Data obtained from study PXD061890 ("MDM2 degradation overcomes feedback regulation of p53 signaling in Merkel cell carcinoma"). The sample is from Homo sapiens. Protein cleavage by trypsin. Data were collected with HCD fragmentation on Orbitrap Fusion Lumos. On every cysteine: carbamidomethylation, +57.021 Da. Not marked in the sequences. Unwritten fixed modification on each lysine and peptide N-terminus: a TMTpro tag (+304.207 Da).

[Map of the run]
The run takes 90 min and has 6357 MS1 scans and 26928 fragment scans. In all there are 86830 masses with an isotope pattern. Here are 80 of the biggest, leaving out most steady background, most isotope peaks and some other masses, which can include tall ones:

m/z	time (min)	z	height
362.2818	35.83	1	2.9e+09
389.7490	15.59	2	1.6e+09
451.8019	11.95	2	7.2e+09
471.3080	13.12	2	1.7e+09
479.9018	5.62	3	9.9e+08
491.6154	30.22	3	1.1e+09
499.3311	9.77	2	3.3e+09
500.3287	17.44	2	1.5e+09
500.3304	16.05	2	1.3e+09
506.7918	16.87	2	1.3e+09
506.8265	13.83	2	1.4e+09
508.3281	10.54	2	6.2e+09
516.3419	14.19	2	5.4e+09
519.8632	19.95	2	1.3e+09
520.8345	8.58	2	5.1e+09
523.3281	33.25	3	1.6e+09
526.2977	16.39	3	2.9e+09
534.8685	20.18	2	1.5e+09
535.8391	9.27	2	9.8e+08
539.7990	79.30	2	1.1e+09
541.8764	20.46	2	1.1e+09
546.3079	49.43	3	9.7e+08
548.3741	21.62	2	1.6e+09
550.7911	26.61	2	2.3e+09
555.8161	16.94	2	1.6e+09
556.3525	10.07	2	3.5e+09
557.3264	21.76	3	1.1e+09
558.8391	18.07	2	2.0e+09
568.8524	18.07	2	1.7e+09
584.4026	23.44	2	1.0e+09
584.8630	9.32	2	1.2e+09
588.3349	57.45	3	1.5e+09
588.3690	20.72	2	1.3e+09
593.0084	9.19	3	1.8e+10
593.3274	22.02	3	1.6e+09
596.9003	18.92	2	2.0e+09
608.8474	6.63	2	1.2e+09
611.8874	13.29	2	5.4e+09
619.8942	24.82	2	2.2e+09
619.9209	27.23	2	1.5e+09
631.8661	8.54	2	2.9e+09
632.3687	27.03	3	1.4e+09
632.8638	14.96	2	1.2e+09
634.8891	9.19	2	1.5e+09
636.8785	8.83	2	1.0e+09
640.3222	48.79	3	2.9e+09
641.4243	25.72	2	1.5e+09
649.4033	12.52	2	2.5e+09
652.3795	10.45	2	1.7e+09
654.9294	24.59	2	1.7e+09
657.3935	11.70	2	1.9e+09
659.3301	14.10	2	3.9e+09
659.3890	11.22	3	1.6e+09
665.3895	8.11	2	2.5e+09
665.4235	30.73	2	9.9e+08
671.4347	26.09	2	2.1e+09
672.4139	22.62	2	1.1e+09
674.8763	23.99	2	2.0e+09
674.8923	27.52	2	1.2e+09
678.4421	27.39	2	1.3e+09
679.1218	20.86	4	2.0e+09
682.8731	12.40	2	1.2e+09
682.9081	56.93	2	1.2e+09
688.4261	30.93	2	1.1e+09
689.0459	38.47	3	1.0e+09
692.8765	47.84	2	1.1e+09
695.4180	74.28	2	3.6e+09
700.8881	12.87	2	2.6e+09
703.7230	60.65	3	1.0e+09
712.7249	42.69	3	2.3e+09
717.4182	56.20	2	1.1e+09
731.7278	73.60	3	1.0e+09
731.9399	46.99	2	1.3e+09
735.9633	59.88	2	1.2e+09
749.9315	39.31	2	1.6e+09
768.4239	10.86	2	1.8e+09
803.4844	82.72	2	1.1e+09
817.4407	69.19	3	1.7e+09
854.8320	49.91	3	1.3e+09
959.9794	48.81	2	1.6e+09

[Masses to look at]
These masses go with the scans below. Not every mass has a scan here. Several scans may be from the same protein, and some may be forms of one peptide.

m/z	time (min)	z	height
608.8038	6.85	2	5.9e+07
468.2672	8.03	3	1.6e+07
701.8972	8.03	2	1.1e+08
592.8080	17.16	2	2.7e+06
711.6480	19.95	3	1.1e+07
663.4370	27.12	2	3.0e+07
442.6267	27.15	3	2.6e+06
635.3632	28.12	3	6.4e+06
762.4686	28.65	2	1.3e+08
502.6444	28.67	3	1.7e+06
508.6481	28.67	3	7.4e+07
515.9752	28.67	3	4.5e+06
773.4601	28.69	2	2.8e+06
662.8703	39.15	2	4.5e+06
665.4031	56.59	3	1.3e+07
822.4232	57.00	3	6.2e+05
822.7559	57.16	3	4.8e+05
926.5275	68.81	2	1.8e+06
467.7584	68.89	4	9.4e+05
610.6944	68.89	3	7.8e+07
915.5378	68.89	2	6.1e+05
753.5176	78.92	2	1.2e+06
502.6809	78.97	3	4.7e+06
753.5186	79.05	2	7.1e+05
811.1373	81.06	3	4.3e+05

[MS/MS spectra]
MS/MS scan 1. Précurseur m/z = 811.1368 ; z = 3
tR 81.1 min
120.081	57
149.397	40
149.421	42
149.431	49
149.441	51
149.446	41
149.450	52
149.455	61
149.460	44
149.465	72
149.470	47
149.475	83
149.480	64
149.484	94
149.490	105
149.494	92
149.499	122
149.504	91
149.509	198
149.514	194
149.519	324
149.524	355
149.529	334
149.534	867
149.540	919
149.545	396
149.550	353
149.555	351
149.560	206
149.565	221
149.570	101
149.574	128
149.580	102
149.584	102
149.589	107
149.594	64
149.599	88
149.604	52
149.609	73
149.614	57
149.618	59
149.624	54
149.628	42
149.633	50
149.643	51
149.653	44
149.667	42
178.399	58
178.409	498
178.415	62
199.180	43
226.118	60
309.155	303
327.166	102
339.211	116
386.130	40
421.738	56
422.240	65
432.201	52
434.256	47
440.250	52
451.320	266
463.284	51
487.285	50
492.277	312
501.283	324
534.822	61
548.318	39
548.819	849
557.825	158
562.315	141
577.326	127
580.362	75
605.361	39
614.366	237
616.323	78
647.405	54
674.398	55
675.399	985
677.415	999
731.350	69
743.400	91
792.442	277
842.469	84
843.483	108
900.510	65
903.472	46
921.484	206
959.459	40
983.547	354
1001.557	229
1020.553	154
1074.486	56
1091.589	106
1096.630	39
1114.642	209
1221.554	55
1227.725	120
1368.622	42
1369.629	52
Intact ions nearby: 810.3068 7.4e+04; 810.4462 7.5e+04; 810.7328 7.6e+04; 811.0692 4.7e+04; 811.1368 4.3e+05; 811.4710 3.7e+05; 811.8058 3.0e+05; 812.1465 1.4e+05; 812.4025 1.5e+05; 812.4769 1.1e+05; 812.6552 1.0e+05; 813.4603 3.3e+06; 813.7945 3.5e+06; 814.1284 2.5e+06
ID: EQIPAGTLLLAVEDPEK, 99%
Marked peaks: 451.320 y1, 580.362 y2, 677.415 y3, 339.211 y3(2+), 792.442 y4, 921.484 y5, 1020.553 y6, 1091.589 y7, 434.256 b1, 562.315 b2, 675.399 b3, 843.483 b5, 900.510 b6, 1001.557 b7, 1114.642 b8, 1227.725 b9, 903.472 y5-H2O, 983.547 b7-H2O, 1096.630 b8-H2O, 647.405 a3, 226.118 PAG internal, 327.166 PAGT internal, 440.250 PAGTL internal

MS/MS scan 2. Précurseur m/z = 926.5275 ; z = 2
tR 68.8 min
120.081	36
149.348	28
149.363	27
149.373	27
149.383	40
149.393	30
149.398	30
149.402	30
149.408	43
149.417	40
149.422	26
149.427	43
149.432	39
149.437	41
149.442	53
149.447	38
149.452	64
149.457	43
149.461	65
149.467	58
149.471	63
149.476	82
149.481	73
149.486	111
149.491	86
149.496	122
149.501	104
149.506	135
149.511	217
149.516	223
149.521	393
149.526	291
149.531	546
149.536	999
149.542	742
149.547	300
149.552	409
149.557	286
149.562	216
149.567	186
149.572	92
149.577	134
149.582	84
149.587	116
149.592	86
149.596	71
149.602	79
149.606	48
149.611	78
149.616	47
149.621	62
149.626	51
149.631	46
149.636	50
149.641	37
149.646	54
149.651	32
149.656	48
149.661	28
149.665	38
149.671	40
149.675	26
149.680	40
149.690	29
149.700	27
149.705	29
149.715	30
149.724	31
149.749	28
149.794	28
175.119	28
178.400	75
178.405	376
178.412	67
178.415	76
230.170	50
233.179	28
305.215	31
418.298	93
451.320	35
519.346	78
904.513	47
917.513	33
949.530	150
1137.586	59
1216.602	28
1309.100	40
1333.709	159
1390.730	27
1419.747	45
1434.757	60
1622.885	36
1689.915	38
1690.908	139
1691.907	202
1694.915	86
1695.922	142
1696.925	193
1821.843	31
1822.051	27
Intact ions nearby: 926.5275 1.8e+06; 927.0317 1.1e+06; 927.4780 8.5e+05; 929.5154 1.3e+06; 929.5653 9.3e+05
ID: LTPVPDSFFAK, carrying a sodium ion in place of a proton (+21.982 Da) at an undetermined site, 25% / another sequence or form, 75%
Marked peaks: 451.320 y1, 1137.586 y7, 1333.709 y9, 1434.757 y10, 418.298 b1, 519.346 b2, 949.530 b6, 120.081 imm F, 305.215 whole tag

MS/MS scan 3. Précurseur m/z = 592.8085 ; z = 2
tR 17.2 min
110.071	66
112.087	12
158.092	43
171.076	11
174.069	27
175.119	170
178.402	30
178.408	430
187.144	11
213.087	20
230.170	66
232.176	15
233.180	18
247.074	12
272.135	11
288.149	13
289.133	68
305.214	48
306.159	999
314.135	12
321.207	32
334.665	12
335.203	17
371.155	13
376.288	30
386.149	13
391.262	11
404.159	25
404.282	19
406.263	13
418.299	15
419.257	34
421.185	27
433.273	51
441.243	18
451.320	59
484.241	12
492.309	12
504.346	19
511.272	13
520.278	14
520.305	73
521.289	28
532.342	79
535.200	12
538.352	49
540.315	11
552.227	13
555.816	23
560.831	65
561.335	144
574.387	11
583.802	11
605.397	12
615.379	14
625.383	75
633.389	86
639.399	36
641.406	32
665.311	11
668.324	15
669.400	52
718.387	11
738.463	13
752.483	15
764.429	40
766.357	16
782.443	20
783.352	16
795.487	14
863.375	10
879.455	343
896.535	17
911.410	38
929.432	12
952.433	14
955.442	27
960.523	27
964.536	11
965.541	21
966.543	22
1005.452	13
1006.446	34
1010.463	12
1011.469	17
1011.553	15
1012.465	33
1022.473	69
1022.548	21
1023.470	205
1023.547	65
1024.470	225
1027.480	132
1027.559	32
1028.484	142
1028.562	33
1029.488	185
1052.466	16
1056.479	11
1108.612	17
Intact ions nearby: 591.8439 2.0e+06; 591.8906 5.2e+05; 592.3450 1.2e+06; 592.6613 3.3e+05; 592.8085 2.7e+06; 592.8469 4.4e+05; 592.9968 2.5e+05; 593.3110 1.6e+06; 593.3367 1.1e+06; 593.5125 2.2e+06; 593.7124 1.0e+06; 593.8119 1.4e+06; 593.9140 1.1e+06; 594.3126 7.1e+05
ID: NTLMDMR, 99%
Marked peaks: 175.119 y1, 306.159 y2, 421.185 y3, 552.227 y4, 665.311 y5, 766.357 y6, 419.257 b1, 520.305 b2, 633.389 b3, 764.429 b4, 879.455 b5, 158.092 y1-NH3, 288.149 y2-H2O, 289.133 y2-NH3, 404.159 y3-NH3, 535.200 y4-NH3, 615.379 b3-H2O, 391.262 a1, 492.309 a2, 605.397 a3, 583.802 p-H2O(2+), 112.087 imm R-NH3, 305.214 whole tag

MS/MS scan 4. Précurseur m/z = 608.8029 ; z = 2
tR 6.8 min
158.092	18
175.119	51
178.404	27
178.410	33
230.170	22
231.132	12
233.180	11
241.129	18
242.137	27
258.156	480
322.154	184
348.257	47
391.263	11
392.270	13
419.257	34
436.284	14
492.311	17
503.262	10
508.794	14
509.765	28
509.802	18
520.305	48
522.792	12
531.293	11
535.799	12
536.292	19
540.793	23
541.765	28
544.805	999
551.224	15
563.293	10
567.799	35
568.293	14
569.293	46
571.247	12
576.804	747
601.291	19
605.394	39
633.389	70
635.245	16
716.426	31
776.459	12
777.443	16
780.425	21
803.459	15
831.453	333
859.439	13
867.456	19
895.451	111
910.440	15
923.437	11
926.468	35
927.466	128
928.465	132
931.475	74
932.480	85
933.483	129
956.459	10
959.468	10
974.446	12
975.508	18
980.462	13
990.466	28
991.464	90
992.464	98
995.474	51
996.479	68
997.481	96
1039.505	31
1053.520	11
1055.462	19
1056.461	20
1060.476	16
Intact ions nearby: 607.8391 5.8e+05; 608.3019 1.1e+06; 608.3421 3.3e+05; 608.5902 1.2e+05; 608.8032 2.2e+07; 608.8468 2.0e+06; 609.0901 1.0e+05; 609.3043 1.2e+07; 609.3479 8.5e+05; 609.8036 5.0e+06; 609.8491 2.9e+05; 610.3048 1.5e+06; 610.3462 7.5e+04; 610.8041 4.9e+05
Relative to scan 3, the neutral mass is about 31.99 Da heavier. The peaks in common include that scan's b1, b2, b3 and y1.
ID: NTLM[Oxidation]DM[Oxidation]R, 90%
Marked peaks: 175.119 y1, 322.154 y2, 419.257 b1, 520.305 b2, 633.389 b3, 780.425 b4, 895.451 b5, 158.092 y1-NH3, 258.156 y2-CH4SO, 716.426 b4-CH4SO, 831.453 b5-CH4SO, 391.263 a1, 492.311 a2, 605.394 a3, 867.456 a5, 576.804 p-CH4SO(2+)

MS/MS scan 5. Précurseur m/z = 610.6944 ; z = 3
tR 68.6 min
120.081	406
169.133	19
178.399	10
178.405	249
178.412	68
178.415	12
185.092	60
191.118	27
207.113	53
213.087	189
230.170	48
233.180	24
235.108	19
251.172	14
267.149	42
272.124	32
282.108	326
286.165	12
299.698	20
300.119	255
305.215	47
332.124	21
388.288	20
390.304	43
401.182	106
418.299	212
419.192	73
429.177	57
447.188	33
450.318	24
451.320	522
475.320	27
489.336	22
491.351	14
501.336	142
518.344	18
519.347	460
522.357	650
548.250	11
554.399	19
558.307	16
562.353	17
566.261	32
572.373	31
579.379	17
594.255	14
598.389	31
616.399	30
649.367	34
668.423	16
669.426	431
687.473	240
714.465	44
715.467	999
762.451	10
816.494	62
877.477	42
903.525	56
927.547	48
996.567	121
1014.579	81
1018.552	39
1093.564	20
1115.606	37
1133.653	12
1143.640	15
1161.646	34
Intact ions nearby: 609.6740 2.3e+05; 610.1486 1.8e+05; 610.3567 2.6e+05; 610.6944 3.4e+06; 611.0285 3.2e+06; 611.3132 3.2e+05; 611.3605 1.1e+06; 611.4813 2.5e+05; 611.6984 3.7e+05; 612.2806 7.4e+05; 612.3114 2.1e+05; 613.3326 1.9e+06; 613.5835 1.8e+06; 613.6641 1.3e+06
ID: LTPVPDSFFAK, 99%
Marked peaks: 451.320 y1, 522.357 y2, 669.426 y3, 816.494 y4, 903.525 y5, 1018.552 y6, 1115.606 y7, 558.307 y7(2+), 418.299 b1, 519.347 b2, 616.399 b3, 715.467 b4, 927.547 b6, 1014.579 b7, 1161.646 b8, 501.336 b2-H2O, 598.389 b3-H2O, 996.567 b7-H2O, 1143.640 b8-H2O, 390.304 a1, 491.351 a2, 687.473 a4, 1133.653 a8, 185.092 PD-CO internal, 207.113 SF-CO internal, 213.087 PD internal, 235.108 SF internal, 282.108 PDS-H2O internal, 300.119 PDS internal, 447.188 PDSF internal, 594.255 PDSFF internal, 120.081 imm F, 305.215 whole tag

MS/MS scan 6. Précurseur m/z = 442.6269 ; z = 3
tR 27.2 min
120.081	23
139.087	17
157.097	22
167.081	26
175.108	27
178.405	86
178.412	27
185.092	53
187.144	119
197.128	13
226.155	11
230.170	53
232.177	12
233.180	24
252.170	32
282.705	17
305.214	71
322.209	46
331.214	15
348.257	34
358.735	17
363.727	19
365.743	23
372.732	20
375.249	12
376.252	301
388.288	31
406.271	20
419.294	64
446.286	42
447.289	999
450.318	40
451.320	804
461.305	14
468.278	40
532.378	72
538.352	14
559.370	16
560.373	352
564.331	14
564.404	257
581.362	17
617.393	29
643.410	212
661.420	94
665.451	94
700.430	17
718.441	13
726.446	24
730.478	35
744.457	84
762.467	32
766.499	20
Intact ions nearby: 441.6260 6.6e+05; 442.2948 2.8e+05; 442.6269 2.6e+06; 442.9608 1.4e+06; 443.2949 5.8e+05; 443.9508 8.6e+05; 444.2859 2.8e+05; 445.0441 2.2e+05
ID: AAITTLK, 98%
Marked peaks: 451.320 y1, 564.404 y2, 282.705 y2(2+), 665.451 y3, 766.499 y4, 376.252 b1, 447.289 b2, 560.373 b3, 661.420 b4, 762.467 b5, 643.410 b4-H2O, 744.457 b5-H2O, 348.257 a1, 419.294 a2, 532.378 a3, 305.214 whole tag

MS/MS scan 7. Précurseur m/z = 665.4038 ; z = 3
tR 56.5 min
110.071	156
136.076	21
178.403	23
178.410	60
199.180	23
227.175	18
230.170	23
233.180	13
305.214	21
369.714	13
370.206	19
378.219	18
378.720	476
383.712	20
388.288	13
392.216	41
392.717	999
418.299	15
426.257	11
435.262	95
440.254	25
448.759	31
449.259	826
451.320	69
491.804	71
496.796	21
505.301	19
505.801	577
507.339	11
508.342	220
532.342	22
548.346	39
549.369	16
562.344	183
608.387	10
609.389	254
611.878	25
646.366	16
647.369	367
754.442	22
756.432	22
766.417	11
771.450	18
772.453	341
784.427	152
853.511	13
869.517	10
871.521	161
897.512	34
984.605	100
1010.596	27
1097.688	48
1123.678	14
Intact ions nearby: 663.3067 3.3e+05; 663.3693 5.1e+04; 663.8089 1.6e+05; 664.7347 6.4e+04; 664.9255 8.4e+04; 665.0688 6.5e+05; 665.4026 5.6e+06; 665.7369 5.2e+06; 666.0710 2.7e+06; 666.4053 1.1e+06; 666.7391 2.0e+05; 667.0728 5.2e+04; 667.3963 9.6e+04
ID: LNDHLLLVYTGK, 99%
Marked peaks: 451.320 y1, 508.342 y2, 609.389 y3, 772.453 y4, 871.521 y5, 984.605 y6, 1097.688 y7, 418.299 b1, 532.342 b2, 647.369 b3, 784.427 b4, 392.717 b4(2+), 897.512 b5, 449.259 b5(2+), 1010.596 b6, 505.801 b6(2+), 1123.678 b7, 562.344 b7(2+), 611.878 b8(2+), 754.442 y4-H2O, 378.219 y4-NH3(2+), 853.511 y5-H2O, 766.417 b4-H2O, 383.712 b4-H2O(2+), 440.254 b5-H2O(2+), 496.796 b6-H2O(2+), 756.432 a4, 869.517 a5, 199.180 LL-CO internal, 227.175 LL internal, 110.071 imm H, 136.076 imm Y, 305.214 whole tag

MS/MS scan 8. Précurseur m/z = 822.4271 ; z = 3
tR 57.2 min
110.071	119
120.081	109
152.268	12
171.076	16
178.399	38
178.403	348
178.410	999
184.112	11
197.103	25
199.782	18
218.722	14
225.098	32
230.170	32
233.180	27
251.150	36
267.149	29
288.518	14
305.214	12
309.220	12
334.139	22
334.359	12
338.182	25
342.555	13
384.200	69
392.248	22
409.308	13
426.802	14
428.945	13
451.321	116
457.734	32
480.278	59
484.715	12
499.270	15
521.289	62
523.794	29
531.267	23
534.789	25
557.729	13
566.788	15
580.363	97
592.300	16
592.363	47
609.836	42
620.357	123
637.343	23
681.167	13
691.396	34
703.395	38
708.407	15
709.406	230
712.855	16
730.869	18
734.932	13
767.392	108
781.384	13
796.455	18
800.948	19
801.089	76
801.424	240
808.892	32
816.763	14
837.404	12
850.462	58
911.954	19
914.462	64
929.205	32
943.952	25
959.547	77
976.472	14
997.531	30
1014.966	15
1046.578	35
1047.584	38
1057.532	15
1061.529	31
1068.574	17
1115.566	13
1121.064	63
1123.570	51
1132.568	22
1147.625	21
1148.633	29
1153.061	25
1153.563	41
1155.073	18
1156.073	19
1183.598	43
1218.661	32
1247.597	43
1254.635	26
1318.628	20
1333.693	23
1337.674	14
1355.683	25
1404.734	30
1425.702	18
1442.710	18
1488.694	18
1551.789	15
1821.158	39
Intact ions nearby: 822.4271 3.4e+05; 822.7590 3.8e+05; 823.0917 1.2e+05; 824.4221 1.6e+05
ID: SEVM[Oxidation]FFADATSHLEEK, 90%
Marked peaks: 451.321 y1, 580.363 y2, 709.406 y3, 959.547 y5, 480.278 y5(2+), 1046.578 y6, 523.794 y6(2+), 1147.625 y7, 1218.661 y8, 609.836 y8(2+), 1333.693 y9, 1404.734 y10, 1551.789 y11, 392.248 b1, 521.289 b2, 620.357 b3, 767.392 b4, 914.462 b5, 1061.529 b6, 1132.568 b7, 1247.597 b8, 1318.628 b9, 691.396 y3-H2O, 703.395 b4-CH4SO, 850.462 b5-CH4SO, 997.531 b6-CH4SO, 1068.574 b7-CH4SO, 1183.598 b8-CH4SO, 1254.635 b9-CH4SO, 1355.683 b10-CH4SO, 1442.710 b11-CH4SO, 1488.694 b11-H2O, 592.363 a3, 801.089 p-CH4SO(3+), 334.139 FAD internal, 338.182 SHL internal, 110.071 imm H, 120.081 imm F, 305.214 whole tag, 1047.584 y6 isotope, 1148.633 y7 isotope

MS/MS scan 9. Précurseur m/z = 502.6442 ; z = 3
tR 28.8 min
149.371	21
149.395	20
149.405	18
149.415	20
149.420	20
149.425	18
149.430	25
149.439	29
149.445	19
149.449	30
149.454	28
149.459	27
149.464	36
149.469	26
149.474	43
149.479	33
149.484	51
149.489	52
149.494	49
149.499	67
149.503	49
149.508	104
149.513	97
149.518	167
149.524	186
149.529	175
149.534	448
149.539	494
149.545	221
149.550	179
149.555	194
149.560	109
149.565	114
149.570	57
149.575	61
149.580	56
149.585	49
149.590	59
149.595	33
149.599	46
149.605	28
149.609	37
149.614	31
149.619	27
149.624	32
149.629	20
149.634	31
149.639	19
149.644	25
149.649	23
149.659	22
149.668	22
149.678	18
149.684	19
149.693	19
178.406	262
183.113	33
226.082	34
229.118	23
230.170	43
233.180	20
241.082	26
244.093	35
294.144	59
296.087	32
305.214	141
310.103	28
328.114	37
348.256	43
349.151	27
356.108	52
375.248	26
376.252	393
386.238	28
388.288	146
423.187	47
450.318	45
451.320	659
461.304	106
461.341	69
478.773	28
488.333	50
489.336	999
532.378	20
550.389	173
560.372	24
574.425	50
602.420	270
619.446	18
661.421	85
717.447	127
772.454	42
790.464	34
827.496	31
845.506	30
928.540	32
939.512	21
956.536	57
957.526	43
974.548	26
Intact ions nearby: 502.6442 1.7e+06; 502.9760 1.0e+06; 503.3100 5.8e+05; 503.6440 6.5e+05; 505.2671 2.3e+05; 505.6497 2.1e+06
ID: ALIDQE[Dehydrated]VK, 90%
Marked peaks: 451.320 y1, 550.389 y2, 661.421 y3, 376.252 b1, 489.336 b2, 602.420 b3, 717.447 b4, 845.506 b5, 956.536 b6, 532.378 y2-H2O, 772.454 y4-NH3, 386.238 y4-H2O(2+), 827.496 b5-H2O, 939.512 b6-NH3, 348.256 a1, 461.341 a2, 574.425 a3, 928.540 a6, 305.214 whole tag

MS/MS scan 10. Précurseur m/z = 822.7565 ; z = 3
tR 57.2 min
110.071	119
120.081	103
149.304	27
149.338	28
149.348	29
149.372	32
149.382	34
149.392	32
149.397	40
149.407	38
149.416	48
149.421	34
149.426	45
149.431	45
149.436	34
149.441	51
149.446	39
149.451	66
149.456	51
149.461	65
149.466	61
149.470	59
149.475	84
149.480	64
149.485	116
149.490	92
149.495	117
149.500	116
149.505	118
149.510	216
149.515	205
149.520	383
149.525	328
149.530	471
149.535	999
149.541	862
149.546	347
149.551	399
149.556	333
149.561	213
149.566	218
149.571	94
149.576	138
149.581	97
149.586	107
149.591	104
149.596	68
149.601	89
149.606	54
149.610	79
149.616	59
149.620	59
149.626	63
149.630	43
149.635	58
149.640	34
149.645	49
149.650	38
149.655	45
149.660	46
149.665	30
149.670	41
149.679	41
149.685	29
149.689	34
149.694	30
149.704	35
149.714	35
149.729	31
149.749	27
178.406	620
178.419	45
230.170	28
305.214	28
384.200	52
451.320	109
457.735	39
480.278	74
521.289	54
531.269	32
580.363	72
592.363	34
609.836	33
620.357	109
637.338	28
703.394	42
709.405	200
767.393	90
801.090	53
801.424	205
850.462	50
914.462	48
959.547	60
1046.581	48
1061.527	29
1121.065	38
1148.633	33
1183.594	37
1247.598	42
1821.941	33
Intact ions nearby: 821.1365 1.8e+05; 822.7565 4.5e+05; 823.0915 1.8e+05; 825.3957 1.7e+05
ID: SEVM[Oxidation]FFADATSHLEEK picked at isotope +1, 90%
Marked peaks: 451.320 y1, 580.363 y2, 709.405 y3, 959.547 y5, 480.278 y5(2+), 1046.581 y6, 609.836 y8(2+), 521.289 b2, 620.357 b3, 767.393 b4, 914.462 b5, 1061.527 b6, 1247.598 b8, 703.394 b4-CH4SO, 850.462 b5-CH4SO, 1183.594 b8-CH4SO, 592.363 a3, 801.090 p-CH4SO(3+), 110.071 imm H, 120.081 imm F, 305.214 whole tag, 801.424 p-CH4SO(3+) isotope

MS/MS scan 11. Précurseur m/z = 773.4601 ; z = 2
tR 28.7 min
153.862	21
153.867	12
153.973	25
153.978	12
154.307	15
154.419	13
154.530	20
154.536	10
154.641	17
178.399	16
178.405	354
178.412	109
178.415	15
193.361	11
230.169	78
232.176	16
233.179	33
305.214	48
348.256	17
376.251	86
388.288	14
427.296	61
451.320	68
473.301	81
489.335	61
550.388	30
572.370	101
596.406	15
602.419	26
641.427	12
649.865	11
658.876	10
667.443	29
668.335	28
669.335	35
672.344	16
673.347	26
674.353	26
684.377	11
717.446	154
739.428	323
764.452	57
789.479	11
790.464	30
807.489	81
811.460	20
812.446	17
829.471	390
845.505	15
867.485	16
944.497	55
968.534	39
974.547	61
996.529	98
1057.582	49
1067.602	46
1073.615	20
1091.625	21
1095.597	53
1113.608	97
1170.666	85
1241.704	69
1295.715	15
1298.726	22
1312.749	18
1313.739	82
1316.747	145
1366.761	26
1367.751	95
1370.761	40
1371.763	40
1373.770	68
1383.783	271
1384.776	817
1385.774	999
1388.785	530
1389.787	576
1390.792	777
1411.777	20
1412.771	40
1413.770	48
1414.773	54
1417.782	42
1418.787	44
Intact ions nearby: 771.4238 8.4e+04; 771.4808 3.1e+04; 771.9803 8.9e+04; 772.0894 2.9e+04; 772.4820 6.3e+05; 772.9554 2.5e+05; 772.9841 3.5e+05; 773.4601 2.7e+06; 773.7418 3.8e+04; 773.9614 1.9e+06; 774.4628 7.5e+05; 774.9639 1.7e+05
Relative to scan 9, this peptide measures about 39.99 Da heavier. Shared peaks include that scan's b1, b2, b3, b4, b5, y1 and y2. Moved by the same mass: scan 9's b6 to 996.529.
ID: ALIDQEVK plus a sodium ion in place of a proton (+21.982 Da), site not determined, 90%
Marked peaks: 451.320 y1, 550.388 y2, 829.471 y4, 944.497 y5, 1057.582 y6, 1170.666 y7, 376.251 b1, 489.335 b2, 602.419 b3, 717.446 b4, 845.505 b5, 996.529 b6, 1095.597 b7, 811.460 y4-H2O, 812.446 y4-NH3, 348.256 a1, 968.534 a6, 1067.602 a7, 764.452 p-H2O(2+), 305.214 whole tag

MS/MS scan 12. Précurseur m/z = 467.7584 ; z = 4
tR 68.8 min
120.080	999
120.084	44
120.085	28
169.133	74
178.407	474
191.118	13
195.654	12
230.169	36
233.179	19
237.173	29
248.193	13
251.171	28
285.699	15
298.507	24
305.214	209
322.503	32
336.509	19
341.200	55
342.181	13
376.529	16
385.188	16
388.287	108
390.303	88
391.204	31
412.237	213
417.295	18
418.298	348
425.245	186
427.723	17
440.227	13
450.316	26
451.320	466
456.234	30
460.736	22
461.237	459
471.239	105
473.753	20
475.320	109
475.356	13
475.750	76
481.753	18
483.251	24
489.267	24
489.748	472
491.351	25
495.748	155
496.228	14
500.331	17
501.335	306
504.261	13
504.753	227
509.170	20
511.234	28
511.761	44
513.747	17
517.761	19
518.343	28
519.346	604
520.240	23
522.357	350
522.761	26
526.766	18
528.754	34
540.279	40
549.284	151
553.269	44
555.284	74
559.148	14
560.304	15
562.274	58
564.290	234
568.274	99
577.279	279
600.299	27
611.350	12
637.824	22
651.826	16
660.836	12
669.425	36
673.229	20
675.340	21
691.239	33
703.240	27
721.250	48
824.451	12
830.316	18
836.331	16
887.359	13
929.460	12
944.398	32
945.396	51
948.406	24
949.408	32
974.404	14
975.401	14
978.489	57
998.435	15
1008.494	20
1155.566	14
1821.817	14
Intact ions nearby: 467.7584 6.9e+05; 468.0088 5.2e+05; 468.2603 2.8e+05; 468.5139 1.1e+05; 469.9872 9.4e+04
ID: unassigned

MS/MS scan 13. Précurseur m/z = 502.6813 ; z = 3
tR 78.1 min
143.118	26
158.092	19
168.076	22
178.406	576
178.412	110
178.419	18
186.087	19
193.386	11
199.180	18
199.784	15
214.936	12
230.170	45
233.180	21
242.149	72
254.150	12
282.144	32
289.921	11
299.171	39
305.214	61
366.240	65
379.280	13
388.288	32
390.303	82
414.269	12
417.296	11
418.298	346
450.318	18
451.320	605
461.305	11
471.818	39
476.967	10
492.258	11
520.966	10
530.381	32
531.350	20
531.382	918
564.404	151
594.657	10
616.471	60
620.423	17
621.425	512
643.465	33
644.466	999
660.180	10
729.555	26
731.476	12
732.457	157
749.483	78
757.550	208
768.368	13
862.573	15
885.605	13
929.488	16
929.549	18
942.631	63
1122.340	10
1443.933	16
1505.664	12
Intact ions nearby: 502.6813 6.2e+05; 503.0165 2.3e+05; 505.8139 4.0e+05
ID: ILILQGLK, 99%
Marked peaks: 451.320 y1, 564.404 y2, 621.425 y3, 749.483 y4, 862.573 y5, 418.298 b1, 531.382 b2, 644.466 b3, 757.550 b4, 885.605 b5, 942.631 b6, 731.476 y4-H2O, 732.457 y4-NH3, 390.303 a1, 616.471 a3, 729.555 a4, 158.092 QG-CO internal, 186.087 QG internal, 242.149 LQ internal, 299.171 LQG internal, 305.214 whole tag

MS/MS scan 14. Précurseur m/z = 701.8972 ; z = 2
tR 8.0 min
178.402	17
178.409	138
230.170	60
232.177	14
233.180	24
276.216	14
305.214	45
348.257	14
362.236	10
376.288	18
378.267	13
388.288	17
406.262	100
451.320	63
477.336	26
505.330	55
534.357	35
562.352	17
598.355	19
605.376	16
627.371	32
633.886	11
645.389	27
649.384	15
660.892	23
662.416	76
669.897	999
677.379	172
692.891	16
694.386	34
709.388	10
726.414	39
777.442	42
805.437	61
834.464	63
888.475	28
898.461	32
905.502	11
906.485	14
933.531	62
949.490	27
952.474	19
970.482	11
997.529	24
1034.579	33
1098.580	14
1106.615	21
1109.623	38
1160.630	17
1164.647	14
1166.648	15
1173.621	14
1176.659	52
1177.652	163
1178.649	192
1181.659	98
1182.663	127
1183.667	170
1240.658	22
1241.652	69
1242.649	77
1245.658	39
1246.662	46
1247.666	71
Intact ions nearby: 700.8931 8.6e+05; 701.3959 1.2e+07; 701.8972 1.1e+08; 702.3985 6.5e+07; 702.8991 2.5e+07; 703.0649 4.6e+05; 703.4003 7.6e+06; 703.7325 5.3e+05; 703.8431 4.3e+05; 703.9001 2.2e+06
ID: TVGDQM[Oxidation]K, 99%
Marked peaks: 451.320 y1, 598.355 y2, 726.414 y3, 898.461 y5, 997.529 y6, 406.262 b1, 505.330 b2, 562.352 b3, 677.379 b4, 805.437 b5, 952.474 b6, 662.416 y3-CH4SO, 709.388 y3-NH3, 834.464 y5-CH4SO, 933.531 y6-CH4SO, 888.475 b6-CH4SO, 378.267 a1, 477.336 a2, 534.357 a3, 649.384 a4, 777.442 a5, 669.897 p-CH4SO(2+), 692.891 p-H2O(2+), 305.214 whole tag

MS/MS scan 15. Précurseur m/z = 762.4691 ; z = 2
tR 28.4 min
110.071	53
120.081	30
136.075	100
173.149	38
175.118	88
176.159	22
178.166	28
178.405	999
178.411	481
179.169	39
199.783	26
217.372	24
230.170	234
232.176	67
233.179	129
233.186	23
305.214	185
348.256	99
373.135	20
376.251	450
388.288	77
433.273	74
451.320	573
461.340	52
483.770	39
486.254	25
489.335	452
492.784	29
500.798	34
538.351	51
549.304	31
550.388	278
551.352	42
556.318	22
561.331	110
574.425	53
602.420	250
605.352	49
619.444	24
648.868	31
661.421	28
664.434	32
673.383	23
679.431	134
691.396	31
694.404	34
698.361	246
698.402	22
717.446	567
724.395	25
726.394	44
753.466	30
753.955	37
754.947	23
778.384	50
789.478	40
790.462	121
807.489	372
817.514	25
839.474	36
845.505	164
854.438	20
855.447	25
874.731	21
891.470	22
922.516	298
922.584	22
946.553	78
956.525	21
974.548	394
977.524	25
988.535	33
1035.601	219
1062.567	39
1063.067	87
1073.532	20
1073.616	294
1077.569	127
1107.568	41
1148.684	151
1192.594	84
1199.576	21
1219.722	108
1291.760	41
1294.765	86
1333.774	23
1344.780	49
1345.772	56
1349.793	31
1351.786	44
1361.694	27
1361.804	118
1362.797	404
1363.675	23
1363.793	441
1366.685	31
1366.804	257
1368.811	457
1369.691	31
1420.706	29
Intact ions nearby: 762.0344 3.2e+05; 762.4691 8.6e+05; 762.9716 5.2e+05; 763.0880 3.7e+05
Compared with scan 9, this peptide measures about 18.01 Da heavier. Recurring here: scan 9's b1, b2, b3, b4, b5, y1 and y2. Moved by the same mass: scan 9's b6 to 974.548, y3 to 679.431.
ID: ALIDQEVK, 99%
Marked peaks: 451.320 y1, 550.388 y2, 679.431 y3, 807.489 y4, 922.516 y5, 1035.601 y6, 1148.684 y7, 376.251 b1, 489.335 b2, 602.420 b3, 717.446 b4, 845.505 b5, 974.548 b6, 1073.616 b7, 661.421 y3-H2O, 789.478 y4-H2O, 790.462 y4-NH3, 348.256 a1, 461.340 a2, 574.425 a3, 817.514 a5, 946.553 a6, 753.466 p-H2O(2+), 753.955 p-NH3(2+), 373.135 DQE internal, 305.214 whole tag
Probably co-isolated: KEIDDSVLGQTGPYR (3+, m/z 762.76): 175.118 y1, 778.384 y7, 891.470 y8, 1077.569 y10, 1192.594 y11, 1420.706 y13

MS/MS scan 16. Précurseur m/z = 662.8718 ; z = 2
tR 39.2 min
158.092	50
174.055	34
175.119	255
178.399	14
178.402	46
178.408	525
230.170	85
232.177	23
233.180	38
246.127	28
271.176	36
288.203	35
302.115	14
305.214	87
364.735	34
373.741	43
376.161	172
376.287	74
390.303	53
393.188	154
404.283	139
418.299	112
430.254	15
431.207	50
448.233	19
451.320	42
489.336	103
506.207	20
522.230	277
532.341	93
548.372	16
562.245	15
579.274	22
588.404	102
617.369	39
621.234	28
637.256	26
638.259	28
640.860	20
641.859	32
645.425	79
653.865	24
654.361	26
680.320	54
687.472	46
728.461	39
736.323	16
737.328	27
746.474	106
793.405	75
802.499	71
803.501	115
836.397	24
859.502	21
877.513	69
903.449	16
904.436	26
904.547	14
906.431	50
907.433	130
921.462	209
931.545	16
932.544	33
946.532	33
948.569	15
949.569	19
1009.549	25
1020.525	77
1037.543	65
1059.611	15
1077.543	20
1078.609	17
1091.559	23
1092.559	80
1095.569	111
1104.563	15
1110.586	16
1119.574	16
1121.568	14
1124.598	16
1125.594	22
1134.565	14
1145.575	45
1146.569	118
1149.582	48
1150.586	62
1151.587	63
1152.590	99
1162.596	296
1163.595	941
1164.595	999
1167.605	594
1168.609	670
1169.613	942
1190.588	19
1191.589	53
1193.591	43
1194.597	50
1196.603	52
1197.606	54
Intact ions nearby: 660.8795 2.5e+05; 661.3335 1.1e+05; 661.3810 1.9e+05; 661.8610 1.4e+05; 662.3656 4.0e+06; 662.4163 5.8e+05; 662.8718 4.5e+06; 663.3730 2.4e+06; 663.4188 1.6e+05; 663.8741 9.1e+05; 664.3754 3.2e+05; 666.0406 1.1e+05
ID: VQLTMCLR, 99%
Marked peaks: 175.119 y1, 288.203 y2, 448.233 y3, 579.274 y4, 680.320 y5, 793.405 y6, 921.462 y7, 404.283 b1, 532.341 b2, 645.425 b3, 746.474 b4, 877.513 b5, 1037.543 b6, 158.092 y1-NH3, 271.176 y2-NH3, 431.207 y3-NH3, 562.245 y4-NH3, 903.449 y7-H2O, 904.436 y7-NH3, 728.461 b4-H2O, 859.502 b5-H2O, 1020.525 b6-NH3, 376.287 a1, 1009.549 a6, 653.865 p-H2O(2+), 654.361 p-NH3(2+), 305.214 whole tag

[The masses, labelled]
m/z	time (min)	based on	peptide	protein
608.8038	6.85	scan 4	NTLM[Oxidation]DM[Oxidation]R	PRPF6
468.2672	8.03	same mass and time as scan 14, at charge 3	TVGDQM[Oxidation]K	PRPF6
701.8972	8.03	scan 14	TVGDQM[Oxidation]K	PRPF6
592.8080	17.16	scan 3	NTLMDMR	PRPF6
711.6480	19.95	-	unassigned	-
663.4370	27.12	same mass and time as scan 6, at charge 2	AAITTLK	WDR3
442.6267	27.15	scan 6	AAITTLK	WDR3
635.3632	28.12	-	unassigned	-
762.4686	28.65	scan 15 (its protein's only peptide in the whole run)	ALIDQEVK	LYPLA1 (rests on one peptide)
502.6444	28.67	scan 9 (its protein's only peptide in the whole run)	ALIDQE[Dehydrated]VK	LYPLA1 (rests on one peptide)
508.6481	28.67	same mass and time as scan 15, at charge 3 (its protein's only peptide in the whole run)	ALIDQEVK	LYPLA1 (rests on one peptide)
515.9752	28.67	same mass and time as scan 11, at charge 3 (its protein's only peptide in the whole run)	ALIDQEVK with a sodium ion in place of a proton (+21.982 Da) (unlocalised)	LYPLA1 (rests on one peptide)
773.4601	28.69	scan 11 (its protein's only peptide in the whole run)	ALIDQEVK + a sodium ion in place of a proton (+21.982 Da) (site open)	LYPLA1 (rests on one peptide)
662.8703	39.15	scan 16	VQLTMCLR	IPO8
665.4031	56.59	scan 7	LNDHLLLVYTGK	FCSK
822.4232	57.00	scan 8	SEVM[Oxidation]FFADATSHLEEK	WDR3
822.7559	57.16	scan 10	SEVM[Oxidation]FFADATSHLEEK picked at isotope +1	WDR3
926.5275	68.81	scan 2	LTPVPDSFFAK plus a sodium ion in place of a proton (+21.982 Da), site not determined (only a guess)	PRPF6, if the peptide is right
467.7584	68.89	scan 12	unassigned	-
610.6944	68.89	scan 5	LTPVPDSFFAK	PRPF6
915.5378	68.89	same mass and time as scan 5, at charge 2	LTPVPDSFFAK	PRPF6
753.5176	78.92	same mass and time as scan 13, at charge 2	ILILQGLK	WDR3
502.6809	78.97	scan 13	ILILQGLK	WDR3
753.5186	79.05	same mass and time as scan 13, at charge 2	ILILQGLK	WDR3
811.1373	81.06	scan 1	EQIPAGTLLLAVEDPEK	FCSK

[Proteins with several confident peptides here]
- Scans 1 and 7: 2 peptides of L-fucose kinase (FCSK, Q8N0W3). These scans cover residues 36-52 and 923-934 of its 1084 residues.
- Scans 3, 4, 5 and 14: 3 peptides of Pre-mRNA-processing factor 6 (PRPF6, O94906). These scans cover residues 55-61, 179-189 and 248-254 of its 941 residues. Scan 2 may belong here too.
- Scans 6, 8, 10 and 13: 3 peptides of WD repeat-containing protein 3 (WDR3, Q9UNX4). These scans cover residues 58-65, 108-114 and 913-928 of its 943 residues.